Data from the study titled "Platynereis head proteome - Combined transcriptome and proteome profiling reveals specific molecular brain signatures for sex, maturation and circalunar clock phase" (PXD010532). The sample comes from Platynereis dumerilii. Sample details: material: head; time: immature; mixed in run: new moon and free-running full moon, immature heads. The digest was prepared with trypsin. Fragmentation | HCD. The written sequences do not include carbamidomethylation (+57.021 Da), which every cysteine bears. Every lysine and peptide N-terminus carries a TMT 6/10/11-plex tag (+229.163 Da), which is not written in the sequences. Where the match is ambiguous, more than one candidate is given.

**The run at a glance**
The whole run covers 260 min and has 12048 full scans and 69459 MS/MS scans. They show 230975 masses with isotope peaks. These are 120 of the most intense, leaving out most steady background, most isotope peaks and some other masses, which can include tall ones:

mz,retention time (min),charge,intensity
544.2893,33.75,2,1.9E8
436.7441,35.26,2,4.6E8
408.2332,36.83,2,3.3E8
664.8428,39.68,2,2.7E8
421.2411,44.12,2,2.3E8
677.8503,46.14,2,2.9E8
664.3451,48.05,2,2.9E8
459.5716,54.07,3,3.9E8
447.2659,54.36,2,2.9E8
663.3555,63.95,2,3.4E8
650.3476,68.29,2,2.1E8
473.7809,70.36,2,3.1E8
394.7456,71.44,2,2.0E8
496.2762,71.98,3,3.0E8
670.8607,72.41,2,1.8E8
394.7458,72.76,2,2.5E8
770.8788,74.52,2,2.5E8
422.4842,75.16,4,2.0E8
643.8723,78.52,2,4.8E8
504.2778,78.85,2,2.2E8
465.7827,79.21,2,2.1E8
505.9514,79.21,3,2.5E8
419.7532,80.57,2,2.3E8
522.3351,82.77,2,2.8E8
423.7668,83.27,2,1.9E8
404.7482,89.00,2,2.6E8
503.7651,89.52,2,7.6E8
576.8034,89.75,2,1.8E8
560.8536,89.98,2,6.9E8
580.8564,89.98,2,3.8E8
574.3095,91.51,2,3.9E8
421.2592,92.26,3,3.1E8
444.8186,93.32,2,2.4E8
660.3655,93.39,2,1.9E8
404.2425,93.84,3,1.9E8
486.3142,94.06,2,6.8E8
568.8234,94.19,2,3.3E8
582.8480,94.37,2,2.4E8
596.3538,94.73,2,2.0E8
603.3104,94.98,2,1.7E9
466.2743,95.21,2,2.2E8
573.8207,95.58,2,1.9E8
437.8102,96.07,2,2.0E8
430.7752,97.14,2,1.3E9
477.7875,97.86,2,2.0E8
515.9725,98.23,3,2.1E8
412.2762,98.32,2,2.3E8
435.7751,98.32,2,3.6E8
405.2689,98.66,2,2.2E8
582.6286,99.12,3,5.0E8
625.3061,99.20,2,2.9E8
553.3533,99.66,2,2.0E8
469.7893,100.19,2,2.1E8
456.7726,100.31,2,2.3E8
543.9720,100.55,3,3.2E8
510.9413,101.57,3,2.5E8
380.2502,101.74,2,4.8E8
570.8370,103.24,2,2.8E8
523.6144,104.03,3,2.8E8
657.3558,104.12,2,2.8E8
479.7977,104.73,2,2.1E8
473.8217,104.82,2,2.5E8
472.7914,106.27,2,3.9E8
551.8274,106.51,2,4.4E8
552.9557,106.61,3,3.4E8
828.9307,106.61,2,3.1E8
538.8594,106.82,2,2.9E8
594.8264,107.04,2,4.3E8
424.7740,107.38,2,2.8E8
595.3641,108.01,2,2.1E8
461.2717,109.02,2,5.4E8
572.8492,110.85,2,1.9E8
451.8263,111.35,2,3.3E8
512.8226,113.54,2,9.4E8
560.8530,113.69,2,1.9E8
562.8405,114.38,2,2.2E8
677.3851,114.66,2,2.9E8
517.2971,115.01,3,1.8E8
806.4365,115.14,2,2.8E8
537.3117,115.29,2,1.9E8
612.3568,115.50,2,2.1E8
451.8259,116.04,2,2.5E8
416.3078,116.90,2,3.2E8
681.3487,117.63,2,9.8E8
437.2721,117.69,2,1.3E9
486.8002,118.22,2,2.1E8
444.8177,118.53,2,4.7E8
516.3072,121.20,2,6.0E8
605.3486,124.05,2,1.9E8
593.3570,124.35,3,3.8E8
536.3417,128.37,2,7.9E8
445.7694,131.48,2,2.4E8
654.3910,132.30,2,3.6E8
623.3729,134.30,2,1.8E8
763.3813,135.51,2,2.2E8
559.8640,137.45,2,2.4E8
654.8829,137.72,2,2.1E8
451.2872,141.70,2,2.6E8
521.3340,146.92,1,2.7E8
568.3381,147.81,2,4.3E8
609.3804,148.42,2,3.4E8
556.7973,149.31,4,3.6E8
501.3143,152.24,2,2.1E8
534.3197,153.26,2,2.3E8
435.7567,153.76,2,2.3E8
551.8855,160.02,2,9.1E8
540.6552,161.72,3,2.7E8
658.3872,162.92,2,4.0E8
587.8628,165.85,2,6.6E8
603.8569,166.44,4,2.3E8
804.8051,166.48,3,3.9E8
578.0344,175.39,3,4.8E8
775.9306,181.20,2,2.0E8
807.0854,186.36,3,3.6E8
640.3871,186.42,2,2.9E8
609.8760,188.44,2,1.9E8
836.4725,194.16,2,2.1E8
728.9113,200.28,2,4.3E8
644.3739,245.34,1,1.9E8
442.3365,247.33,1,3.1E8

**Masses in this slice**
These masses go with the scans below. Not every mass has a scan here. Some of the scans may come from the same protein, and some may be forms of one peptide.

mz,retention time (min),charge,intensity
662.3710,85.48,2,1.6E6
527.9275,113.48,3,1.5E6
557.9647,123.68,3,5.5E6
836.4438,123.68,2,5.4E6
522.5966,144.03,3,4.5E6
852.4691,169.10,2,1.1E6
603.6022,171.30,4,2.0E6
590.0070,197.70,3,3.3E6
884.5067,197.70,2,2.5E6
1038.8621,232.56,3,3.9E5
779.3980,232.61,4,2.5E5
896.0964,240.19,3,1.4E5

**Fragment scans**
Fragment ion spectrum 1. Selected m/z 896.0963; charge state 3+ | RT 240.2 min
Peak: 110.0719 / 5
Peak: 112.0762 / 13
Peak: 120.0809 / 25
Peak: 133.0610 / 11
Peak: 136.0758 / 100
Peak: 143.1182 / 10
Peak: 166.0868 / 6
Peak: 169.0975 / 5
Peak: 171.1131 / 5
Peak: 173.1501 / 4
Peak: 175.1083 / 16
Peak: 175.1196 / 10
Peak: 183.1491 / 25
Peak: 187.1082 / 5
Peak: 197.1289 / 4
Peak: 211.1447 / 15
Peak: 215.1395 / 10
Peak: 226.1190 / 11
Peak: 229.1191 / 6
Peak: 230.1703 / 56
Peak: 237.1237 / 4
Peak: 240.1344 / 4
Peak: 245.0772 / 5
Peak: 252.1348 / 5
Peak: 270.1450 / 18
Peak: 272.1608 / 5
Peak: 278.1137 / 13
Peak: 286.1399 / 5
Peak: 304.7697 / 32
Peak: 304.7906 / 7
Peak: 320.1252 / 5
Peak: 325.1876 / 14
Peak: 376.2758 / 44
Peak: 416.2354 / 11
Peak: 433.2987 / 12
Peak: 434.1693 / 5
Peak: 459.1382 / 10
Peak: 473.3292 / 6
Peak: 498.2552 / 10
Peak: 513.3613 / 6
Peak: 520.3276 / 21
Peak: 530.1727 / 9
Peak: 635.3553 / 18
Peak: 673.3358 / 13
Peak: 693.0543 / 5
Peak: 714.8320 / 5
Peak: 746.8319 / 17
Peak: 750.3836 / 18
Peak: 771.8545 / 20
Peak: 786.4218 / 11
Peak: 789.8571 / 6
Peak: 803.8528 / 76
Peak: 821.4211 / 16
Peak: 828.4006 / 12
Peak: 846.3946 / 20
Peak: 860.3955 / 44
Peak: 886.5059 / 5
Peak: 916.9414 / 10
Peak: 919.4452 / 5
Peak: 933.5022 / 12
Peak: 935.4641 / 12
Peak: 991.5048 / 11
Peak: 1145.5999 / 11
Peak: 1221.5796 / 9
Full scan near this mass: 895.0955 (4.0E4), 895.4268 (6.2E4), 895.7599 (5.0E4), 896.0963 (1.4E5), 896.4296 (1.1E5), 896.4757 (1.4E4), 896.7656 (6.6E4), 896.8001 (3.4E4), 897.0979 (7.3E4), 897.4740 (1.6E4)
Interpreted peaks:
166.09  y1
237.12  y2
416.24  b2
673.34  b4
786.42  b5
746.83  b11++
803.85  b12++
860.40  b13++
916.94  b14++
272.16  GIT internal
110.07  immonium H
120.08  immonium F
136.08  immonium Y
230.17  intact tag
Match: ADQEIGM[Oxidation]YSHDNIICGITSVAF - 0.90
Source protein: Guanine nucleotide-binding protein subunit beta (A0A8F3BZR8, Platynereis dumerilii)

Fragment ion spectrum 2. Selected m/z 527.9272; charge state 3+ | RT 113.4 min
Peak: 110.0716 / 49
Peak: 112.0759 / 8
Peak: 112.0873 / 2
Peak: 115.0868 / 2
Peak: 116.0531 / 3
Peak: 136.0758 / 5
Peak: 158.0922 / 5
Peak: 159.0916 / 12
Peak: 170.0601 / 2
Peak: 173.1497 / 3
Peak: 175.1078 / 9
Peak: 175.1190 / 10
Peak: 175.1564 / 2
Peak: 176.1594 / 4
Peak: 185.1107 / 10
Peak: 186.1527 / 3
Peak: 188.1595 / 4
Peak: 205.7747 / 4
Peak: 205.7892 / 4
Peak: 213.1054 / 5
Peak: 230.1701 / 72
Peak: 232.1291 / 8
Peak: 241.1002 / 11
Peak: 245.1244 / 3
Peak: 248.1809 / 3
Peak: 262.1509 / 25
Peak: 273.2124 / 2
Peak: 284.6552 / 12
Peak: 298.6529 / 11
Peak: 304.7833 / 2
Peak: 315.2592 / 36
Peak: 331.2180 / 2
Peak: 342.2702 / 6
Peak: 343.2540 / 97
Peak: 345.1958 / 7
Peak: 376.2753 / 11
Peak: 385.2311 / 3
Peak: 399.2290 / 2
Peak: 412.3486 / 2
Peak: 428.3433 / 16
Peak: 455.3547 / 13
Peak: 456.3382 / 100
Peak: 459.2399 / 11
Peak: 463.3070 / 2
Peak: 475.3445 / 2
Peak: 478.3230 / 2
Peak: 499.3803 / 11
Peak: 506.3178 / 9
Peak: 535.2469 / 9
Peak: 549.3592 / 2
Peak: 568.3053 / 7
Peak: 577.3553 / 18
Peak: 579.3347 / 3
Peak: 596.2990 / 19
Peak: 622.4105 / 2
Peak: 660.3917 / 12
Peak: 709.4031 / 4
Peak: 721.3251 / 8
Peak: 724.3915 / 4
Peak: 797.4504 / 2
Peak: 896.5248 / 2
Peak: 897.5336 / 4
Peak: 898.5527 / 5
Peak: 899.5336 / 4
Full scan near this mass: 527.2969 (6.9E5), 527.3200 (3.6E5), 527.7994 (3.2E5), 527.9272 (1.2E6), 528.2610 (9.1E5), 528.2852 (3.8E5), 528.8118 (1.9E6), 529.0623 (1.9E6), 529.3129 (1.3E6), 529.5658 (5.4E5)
Interpreted peaks:
175.12  y1
262.15  y2
535.25  y5
721.33  y6
343.25  b1
506.32  b2
577.36  b3
724.39  b4
158.09  y1-NH3
245.12  y2-NH3
660.39  b4-CH4SO
797.45  b5-CH4SO
315.26  a1
478.32  a2
549.36  a3
110.07  immonium H
112.09  immonium R-NH3
136.08  immonium Y
159.09  immonium W
230.17  intact tag
Match: IYAM[Oxidation]HWASDSR - 0.99
Source protein: Guanine nucleotide-binding protein subunit beta (A0A8F3BZR8, Platynereis dumerilii)

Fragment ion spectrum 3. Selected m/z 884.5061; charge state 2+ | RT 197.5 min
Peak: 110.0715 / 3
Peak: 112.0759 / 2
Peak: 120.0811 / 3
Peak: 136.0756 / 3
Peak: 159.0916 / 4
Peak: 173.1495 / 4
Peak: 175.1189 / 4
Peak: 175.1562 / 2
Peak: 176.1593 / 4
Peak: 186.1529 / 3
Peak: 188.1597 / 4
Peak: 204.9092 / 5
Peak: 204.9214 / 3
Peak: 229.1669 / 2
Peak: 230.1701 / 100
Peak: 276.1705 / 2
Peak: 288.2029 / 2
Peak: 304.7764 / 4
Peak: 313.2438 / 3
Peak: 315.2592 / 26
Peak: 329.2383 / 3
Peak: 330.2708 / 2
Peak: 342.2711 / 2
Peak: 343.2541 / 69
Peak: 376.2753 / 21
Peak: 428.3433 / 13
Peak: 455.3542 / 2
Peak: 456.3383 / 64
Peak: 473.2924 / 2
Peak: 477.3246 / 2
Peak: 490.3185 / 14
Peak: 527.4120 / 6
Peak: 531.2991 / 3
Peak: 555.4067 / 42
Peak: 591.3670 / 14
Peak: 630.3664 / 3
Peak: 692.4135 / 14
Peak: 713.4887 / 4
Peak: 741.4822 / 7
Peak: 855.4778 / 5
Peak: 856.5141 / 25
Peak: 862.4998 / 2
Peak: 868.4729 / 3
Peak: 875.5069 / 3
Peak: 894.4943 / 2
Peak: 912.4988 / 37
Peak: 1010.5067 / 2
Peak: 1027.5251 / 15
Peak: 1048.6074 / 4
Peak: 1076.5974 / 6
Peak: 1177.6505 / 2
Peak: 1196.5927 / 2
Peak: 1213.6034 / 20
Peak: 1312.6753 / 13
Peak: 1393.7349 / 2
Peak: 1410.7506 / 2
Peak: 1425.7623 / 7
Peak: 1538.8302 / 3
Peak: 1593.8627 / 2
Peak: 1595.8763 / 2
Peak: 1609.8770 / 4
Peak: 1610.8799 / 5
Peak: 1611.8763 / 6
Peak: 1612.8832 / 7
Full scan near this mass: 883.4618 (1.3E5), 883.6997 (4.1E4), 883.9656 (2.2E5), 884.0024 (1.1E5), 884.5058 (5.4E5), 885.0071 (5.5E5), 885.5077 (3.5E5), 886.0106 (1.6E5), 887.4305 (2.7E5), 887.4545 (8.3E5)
Interpreted peaks:
376.28  y1
490.32  y2
591.37  y3
692.41  y4
855.48  y5
912.50  y6
1027.53  y7
1213.60  y8
1312.68  y9
1425.76  y10
343.25  b1
456.34  b2
555.41  b3
741.48  b4
856.51  b5
1076.60  b7
1177.65  b8
473.29  y2-NH3
894.49  y6-H2O
1010.51  y7-NH3
315.26  a1
428.34  a2
527.41  a3
713.49  a4
1048.61  a7
875.51  p-H2O++
136.08  immonium Y
159.09  immonium W
230.17  intact tag
Match: LIVWDGYTTNK - 0.99
Source protein: Guanine nucleotide-binding protein subunit beta (A0A8F3BZR8, Platynereis dumerilii)

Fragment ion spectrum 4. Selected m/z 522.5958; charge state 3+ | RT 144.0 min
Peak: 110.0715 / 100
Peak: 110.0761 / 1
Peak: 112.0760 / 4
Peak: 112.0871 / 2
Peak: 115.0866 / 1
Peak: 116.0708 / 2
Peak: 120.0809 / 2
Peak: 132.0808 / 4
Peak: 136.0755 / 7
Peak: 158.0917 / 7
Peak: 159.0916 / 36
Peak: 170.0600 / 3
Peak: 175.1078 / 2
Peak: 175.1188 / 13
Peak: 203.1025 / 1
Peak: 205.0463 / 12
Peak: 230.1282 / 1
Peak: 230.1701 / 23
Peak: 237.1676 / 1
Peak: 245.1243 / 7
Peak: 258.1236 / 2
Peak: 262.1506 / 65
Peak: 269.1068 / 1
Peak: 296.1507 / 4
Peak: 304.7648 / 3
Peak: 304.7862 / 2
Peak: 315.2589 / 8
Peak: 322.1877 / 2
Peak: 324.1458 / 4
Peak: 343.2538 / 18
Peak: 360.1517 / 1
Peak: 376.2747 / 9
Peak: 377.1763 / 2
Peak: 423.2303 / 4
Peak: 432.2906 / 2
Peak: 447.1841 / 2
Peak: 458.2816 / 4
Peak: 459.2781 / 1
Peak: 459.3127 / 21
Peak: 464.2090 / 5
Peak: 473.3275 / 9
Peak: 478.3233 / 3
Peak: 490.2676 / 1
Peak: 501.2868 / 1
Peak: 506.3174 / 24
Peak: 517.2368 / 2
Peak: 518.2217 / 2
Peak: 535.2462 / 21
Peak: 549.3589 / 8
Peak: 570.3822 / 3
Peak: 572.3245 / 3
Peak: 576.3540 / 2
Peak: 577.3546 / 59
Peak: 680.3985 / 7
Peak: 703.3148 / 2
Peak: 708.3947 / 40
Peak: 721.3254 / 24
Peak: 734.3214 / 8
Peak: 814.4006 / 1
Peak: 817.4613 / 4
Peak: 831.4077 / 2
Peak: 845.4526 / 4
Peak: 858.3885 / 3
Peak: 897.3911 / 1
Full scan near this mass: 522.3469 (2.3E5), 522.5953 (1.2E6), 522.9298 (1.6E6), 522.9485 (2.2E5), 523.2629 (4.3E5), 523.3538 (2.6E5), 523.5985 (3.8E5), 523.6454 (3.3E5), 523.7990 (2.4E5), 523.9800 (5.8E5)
Compared with scan 2, the neutral mass is about 15.99 Da lighter. Shared peaks include that scan's b1, b2, b3, y1, y2, y5 and y6. Moved by the same mass: that scan's b4 to 708.39.
Interpreted peaks:
175.12  y1
262.15  y2
377.18  y3
464.21  y4
535.25  y5
721.33  y6
858.39  y7
343.25  b1
506.32  b2
577.35  b3
708.39  b4
845.45  b5
423.23  b5++
158.09  y1-NH3
245.12  y2-NH3
360.15  y3-NH3
447.18  y4-NH3
517.24  y5-H2O
518.22  y5-NH3
703.31  y6-H2O
315.26  a1
478.32  a2
549.36  a3
680.40  a4
817.46  a5
230.13  WA-CO internal
258.12  WA internal
269.11  MH internal
296.15  HW-CO internal
324.15  HW internal
110.07  immonium H
112.09  immonium R-NH3
136.08  immonium Y
159.09  immonium W
230.17  intact tag
Match: IYAMHWASDSR - 0.99
Source protein: Guanine nucleotide-binding protein subunit beta (A0A8F3BZR8, Platynereis dumerilii)

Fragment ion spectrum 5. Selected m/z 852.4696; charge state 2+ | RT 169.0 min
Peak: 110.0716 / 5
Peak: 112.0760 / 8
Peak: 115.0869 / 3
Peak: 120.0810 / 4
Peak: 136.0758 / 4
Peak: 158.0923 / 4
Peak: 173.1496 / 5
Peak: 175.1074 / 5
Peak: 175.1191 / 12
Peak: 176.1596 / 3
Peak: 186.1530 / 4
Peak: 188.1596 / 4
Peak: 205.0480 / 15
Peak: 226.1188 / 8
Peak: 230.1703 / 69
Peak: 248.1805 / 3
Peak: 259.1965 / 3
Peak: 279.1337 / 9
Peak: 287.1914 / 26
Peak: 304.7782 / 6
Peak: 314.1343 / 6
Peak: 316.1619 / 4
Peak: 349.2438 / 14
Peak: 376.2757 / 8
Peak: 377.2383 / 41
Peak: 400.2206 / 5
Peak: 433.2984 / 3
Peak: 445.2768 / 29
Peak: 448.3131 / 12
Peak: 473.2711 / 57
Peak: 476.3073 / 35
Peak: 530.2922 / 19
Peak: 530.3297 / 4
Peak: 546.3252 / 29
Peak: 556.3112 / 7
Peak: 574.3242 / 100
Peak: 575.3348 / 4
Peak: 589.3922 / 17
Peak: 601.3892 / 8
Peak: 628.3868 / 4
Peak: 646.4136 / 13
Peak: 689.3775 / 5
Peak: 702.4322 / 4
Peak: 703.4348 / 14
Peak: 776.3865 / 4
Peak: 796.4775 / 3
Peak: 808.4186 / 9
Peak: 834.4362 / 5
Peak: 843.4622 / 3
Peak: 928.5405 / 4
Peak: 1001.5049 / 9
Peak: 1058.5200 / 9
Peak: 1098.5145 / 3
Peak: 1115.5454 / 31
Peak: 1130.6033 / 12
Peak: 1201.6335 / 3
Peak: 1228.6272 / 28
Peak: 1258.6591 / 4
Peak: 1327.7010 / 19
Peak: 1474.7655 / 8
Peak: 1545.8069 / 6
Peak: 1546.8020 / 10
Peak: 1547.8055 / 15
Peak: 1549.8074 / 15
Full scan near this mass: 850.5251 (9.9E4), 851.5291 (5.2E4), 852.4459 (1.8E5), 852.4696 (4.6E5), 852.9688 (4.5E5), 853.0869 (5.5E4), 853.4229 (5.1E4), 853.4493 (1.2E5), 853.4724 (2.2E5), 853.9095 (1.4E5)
Interpreted peaks:
175.12  y1
574.32  y6
776.39  y8
1001.50  y10
1058.52  y11
1115.55  y12
1228.63  y13
1327.70  y14
377.24  b1
476.31  b2
589.39  b3
646.41  b4
703.43  b5
928.54  b7
1130.60  b9
1201.63  b10
1258.66  b11
158.09  y1-NH3
316.16  y3-NH3
556.31  y6-H2O
1098.51  y12-NH3
349.24  a1
448.31  a2
843.46  p-H2O++
226.12  PQ internal
120.08  immonium F
230.17  intact tag
Match: FVIGGPQSDAGLTGR - 0.99
Source protein: S-adenosylmethionine synthase (A0A3G1GJY4, Platynereis dumerilii)

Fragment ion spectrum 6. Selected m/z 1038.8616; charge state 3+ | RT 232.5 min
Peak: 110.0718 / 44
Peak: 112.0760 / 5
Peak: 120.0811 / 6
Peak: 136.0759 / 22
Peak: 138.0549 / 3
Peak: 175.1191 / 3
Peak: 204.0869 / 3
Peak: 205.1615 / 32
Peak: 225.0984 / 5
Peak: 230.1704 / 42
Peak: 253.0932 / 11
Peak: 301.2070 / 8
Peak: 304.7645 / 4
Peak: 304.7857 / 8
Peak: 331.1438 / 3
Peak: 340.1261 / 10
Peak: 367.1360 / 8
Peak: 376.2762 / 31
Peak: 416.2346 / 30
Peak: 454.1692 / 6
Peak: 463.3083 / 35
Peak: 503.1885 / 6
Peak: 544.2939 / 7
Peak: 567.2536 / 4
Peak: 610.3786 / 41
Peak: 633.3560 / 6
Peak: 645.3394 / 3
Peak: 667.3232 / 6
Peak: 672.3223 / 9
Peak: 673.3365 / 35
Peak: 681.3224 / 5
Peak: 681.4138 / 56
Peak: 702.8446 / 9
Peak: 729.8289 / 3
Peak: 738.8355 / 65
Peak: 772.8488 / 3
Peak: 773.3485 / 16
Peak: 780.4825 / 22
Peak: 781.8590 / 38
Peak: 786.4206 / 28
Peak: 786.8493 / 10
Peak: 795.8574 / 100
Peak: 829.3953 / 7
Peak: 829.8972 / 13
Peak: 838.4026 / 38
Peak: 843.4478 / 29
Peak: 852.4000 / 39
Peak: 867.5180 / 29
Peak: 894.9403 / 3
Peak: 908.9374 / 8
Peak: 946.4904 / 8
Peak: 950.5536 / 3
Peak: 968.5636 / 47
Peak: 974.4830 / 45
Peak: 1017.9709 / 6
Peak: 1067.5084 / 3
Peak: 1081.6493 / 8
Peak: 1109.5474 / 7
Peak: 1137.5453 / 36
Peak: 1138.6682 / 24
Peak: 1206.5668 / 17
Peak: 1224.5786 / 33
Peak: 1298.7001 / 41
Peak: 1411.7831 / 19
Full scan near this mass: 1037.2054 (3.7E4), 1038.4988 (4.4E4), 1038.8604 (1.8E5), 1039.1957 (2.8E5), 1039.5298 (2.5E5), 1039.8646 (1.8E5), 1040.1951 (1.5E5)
Against scan 1, this peptide measures about 428.30 Da heavier. Shared peaks include scan 1's b2, b4 and b5.
Interpreted peaks:
376.28  y1
463.31  y2
610.38  y3
681.41  y4
780.48  y5
867.52  y6
968.56  y7
1081.65  y8
1138.67  y9
1298.70  y10
1411.78  y11
301.21  b1
416.23  b2
544.29  b3
673.34  b4
786.42  b5
843.45  b6
974.48  b7
1137.55  b8
1224.58  b9
681.32  b10++
738.84  b11++
795.86  b12++
852.40  b13++
908.94  b14++
950.55  y7-H2O
1206.57  b9-H2O
672.32  b10-H2O++
729.83  b11-H2O++
786.85  b12-H2O++
645.34  a4
946.49  a7
1109.55  a8
225.10  SH internal
253.09  HD internal
331.14  ICG internal
340.13  SHD internal
367.14  HDN internal
454.17  SHDN internal
503.19  YSHD internal
110.07  immonium H
120.08  immonium F
136.08  immonium Y
230.17  intact tag
Match: ADQEIGMYSHDNIICGITSVAFSK - 0.99
Source protein: Guanine nucleotide-binding protein subunit beta (A0A8F3BZR8, Platynereis dumerilii)

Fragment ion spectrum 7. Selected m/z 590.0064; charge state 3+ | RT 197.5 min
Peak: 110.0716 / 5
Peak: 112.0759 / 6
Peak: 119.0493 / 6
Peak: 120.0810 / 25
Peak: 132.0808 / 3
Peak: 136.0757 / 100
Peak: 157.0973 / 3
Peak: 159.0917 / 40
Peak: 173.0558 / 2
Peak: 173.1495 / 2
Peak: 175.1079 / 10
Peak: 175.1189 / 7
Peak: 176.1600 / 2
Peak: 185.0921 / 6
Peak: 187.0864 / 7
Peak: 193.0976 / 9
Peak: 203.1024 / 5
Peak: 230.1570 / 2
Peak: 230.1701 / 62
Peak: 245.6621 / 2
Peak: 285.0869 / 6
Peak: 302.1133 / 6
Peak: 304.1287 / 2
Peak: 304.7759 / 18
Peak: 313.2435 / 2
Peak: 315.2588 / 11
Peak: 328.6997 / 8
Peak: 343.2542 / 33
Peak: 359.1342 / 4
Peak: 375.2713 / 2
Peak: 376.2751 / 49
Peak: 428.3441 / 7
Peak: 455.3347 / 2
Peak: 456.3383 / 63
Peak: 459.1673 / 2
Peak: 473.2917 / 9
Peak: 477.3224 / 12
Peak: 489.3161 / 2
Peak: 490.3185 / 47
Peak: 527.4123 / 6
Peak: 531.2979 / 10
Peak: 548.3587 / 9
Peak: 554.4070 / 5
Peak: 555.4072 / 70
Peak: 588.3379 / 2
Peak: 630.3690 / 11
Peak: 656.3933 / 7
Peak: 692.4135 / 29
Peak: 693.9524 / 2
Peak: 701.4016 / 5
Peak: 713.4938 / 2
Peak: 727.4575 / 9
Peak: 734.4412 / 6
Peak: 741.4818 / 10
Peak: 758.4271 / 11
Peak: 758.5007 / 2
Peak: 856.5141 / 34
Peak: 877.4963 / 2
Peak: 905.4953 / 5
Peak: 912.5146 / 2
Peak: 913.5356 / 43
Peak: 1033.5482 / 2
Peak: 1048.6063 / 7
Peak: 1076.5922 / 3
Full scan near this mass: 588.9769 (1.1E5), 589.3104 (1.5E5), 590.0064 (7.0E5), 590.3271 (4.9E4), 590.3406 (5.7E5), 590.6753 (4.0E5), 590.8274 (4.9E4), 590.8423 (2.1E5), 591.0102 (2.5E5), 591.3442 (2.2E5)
The same neutral mass as scan 3, in a different charge state and at about the same time. The peaks in common include that scan's b2, b3, b4, b5, b7, y1, y2 and y4.
Interpreted peaks:
376.28  y1
490.32  y2
245.66  y2++
692.41  y4
343.25  b1
456.34  b2
555.41  b3
741.48  b4
856.51  b5
913.54  b6
1076.59  b7
473.29  y2-NH3
315.26  a1
428.34  a2
527.41  a3
713.49  a4
1048.61  a7
173.06  DG internal
175.11  TT-CO internal
185.09  TT-H2O internal
203.10  TT internal
302.11  WD internal
359.13  WDG internal
136.08  immonium Y
159.09  immonium W
230.17  intact tag
Match: LIVWDGYTTNK - 0.99
Source protein: Guanine nucleotide-binding protein subunit beta (A0A8F3BZR8, Platynereis dumerilii)

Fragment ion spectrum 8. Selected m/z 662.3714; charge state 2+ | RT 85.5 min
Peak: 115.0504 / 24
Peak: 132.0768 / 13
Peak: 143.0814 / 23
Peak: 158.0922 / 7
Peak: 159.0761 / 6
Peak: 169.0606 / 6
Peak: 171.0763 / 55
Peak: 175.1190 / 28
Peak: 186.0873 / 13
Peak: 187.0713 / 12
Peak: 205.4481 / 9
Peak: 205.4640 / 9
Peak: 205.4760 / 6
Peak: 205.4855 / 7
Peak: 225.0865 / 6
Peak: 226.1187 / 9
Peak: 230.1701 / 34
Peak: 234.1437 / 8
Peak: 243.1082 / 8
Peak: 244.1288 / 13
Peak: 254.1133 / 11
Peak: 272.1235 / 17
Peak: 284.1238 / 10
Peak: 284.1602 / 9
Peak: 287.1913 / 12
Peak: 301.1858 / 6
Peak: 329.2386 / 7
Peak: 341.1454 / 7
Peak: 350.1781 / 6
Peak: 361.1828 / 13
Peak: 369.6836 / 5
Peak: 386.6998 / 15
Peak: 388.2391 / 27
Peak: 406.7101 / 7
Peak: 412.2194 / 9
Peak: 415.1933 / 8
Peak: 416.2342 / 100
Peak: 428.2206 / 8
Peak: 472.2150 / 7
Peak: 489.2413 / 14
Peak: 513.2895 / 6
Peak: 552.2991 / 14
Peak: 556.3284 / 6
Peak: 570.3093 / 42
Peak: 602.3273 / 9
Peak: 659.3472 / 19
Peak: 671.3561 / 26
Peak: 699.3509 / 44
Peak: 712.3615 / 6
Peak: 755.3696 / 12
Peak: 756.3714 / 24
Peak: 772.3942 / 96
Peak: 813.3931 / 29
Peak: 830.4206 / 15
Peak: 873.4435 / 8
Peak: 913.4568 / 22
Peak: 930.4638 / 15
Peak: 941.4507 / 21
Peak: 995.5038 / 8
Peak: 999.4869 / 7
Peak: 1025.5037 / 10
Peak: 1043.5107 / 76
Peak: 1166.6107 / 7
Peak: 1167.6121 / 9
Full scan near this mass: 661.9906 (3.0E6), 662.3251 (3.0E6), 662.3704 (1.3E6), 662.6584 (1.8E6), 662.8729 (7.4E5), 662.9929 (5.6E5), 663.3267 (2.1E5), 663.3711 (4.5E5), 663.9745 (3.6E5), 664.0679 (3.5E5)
Interpreted peaks:
995.50  y7
329.24  b1
489.24  y7-H2O++
772.39  b5-H2O
930.46  b7-H2O
230.17  intact tag
Match: VACETASK - 0.60
Source protein: S-adenosylmethionine synthase (A0A3G1GJY4, Platynereis dumerilii), if the peptide is right

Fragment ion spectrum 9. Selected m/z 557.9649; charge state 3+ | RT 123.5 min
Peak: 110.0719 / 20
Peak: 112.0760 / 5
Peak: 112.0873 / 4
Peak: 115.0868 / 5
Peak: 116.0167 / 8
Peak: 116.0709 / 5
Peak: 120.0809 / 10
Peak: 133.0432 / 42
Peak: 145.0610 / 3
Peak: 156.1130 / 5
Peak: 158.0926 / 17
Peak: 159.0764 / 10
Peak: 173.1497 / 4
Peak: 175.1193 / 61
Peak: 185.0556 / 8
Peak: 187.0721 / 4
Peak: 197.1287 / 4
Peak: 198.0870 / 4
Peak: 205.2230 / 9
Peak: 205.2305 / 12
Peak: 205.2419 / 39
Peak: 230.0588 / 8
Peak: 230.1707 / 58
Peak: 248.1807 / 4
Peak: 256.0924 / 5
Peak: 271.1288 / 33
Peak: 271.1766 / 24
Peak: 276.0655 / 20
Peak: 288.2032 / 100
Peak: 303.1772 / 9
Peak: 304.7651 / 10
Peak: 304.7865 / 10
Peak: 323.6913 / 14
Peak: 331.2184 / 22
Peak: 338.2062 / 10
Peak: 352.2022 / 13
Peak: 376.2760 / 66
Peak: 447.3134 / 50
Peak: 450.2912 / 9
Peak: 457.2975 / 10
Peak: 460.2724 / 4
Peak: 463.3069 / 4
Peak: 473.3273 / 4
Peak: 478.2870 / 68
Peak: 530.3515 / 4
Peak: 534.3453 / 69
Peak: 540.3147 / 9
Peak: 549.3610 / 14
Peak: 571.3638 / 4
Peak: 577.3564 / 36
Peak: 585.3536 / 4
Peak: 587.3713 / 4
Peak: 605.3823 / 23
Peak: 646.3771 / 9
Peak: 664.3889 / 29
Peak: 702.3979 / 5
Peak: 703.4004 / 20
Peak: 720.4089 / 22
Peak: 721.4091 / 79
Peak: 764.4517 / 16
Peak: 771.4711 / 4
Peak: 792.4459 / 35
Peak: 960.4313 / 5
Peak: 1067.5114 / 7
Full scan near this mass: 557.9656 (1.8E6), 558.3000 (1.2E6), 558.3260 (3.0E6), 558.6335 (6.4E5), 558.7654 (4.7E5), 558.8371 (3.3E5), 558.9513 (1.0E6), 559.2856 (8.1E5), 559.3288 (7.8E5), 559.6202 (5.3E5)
Interpreted peaks:
376.28  y1
447.31  y2
534.35  y3
605.38  y4
720.41  y5
331.22  b1
478.29  b2
577.36  b3
664.39  b4
721.41  b5
792.45  b6
1067.51  b8
587.37  y4-H2O
702.40  y5-H2O
460.27  b2-H2O
646.38  b4-H2O
703.40  b5-H2O
450.29  a2
549.36  a3
764.45  a6
145.06  SG internal
159.08  AS internal
187.07  DA internal
276.07  CD internal
120.08  immonium F
133.04  immonium C(cam)
230.17  intact tag
Match: TFVSGACDASAK - 0.99
Source protein: Guanine nucleotide-binding protein subunit beta (A0A8F3BZR8, Platynereis dumerilii)

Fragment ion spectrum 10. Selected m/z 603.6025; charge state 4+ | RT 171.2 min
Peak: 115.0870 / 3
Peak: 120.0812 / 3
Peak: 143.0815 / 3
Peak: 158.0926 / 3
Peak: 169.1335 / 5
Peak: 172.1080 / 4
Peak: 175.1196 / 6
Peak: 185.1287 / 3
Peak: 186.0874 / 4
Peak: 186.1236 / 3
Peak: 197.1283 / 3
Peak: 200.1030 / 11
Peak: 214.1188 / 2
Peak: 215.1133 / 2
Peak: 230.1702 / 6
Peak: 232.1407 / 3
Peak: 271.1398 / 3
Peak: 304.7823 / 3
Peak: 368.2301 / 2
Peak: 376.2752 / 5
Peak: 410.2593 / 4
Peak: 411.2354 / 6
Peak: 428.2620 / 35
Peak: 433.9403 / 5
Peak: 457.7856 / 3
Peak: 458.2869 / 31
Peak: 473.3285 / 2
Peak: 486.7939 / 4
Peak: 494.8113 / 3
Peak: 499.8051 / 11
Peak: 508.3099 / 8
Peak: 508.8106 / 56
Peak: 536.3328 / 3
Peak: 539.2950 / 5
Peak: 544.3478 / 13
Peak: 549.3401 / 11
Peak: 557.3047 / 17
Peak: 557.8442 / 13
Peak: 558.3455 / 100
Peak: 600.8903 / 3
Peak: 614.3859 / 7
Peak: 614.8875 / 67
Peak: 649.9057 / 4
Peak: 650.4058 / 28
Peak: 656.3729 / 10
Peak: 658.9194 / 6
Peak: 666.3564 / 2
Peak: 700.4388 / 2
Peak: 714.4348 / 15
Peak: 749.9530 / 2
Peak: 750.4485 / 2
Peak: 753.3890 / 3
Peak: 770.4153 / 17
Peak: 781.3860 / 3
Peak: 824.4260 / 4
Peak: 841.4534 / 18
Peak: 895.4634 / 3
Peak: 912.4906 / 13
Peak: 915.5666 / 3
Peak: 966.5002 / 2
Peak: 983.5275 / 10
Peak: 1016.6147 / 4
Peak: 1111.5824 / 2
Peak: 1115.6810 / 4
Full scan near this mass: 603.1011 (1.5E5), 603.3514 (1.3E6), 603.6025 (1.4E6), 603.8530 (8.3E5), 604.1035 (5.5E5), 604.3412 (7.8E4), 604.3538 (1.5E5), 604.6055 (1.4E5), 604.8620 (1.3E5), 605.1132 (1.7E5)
Interpreted peaks:
175.12  y1
232.14  y2
428.26  y4
557.30  y5
656.37  y6
770.42  y7
841.45  y8
912.49  y9
983.53  y10
1111.58  y11
915.57  b5
458.29  b5++
1016.61  b6
508.81  b6++
1115.68  b7
558.35  b7++
614.89  b8++
650.41  b9++
714.43  b10++
749.95  b11++
158.09  y1-NH3
215.11  y2-NH3
411.24  y4-NH3
539.30  y5-H2O
753.39  y7-NH3
824.43  y8-NH3
895.46  y9-NH3
966.50  y10-NH3
499.81  b6-H2O++
549.34  b7-H2O++
115.09  AA-CO internal
143.08  AA internal
169.13  PV-CO internal
172.11  AQ-CO internal
185.13  LA internal
186.09  AN internal
186.12  NV-CO internal
197.13  PV internal
200.10  AQ internal
214.12  NV internal
271.14  AQA internal
230.17  intact tag
750.45  b11++ 13C
Match: KAAADTVLAQAAANVEPVGR isolated at M+1 - 0.99
Source protein: Guanine nucleotide-binding protein subunit beta (A0A8F3BZR8, Platynereis dumerilii)

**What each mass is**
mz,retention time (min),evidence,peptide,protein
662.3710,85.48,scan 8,VACETASK (uncertain),"S-adenosylmethionine synthase (A0A3G1GJY4), if the peptide is right"
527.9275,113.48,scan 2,IYAM[Oxidation]HWASDSR,Guanine nucleotide-binding protein subunit beta (A0A8F3BZR8)
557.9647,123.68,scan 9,TFVSGACDASAK,Guanine nucleotide-binding protein subunit beta (A0A8F3BZR8)
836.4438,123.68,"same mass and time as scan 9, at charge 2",TFVSGACDASAK,Guanine nucleotide-binding protein subunit beta (A0A8F3BZR8)
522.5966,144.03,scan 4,IYAMHWASDSR,Guanine nucleotide-binding protein subunit beta (A0A8F3BZR8)
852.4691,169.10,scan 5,FVIGGPQSDAGLTGR,S-adenosylmethionine synthase (A0A3G1GJY4)
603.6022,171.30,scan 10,KAAADTVLAQAAANVEPVGR isolated at M+1,Guanine nucleotide-binding protein subunit beta (A0A8F3BZR8)
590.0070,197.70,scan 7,LIVWDGYTTNK,Guanine nucleotide-binding protein subunit beta (A0A8F3BZR8)
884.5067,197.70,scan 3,LIVWDGYTTNK,Guanine nucleotide-binding protein subunit beta (A0A8F3BZR8)
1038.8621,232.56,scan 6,ADQEIGMYSHDNIICGITSVAFSK,Guanine nucleotide-binding protein subunit beta (A0A8F3BZR8)
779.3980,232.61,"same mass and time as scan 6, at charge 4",ADQEIGMYSHDNIICGITSVAFSK,Guanine nucleotide-binding protein subunit beta (A0A8F3BZR8)
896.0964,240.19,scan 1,ADQEIGM[Oxidation]YSHDNIICGITSVAF,Guanine nucleotide-binding protein subunit beta (A0A8F3BZR8)

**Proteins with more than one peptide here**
- Scans 1, 2, 3, 4, 6, 7, 9 and 10: 6 peptides of Guanine nucleotide-binding protein subunit beta (A0A8F3BZR8, Platynereis dumerilii). These scans cover residues 23-42, 58-68, 81-91, 200-211 and 259-282 of its 342 residues.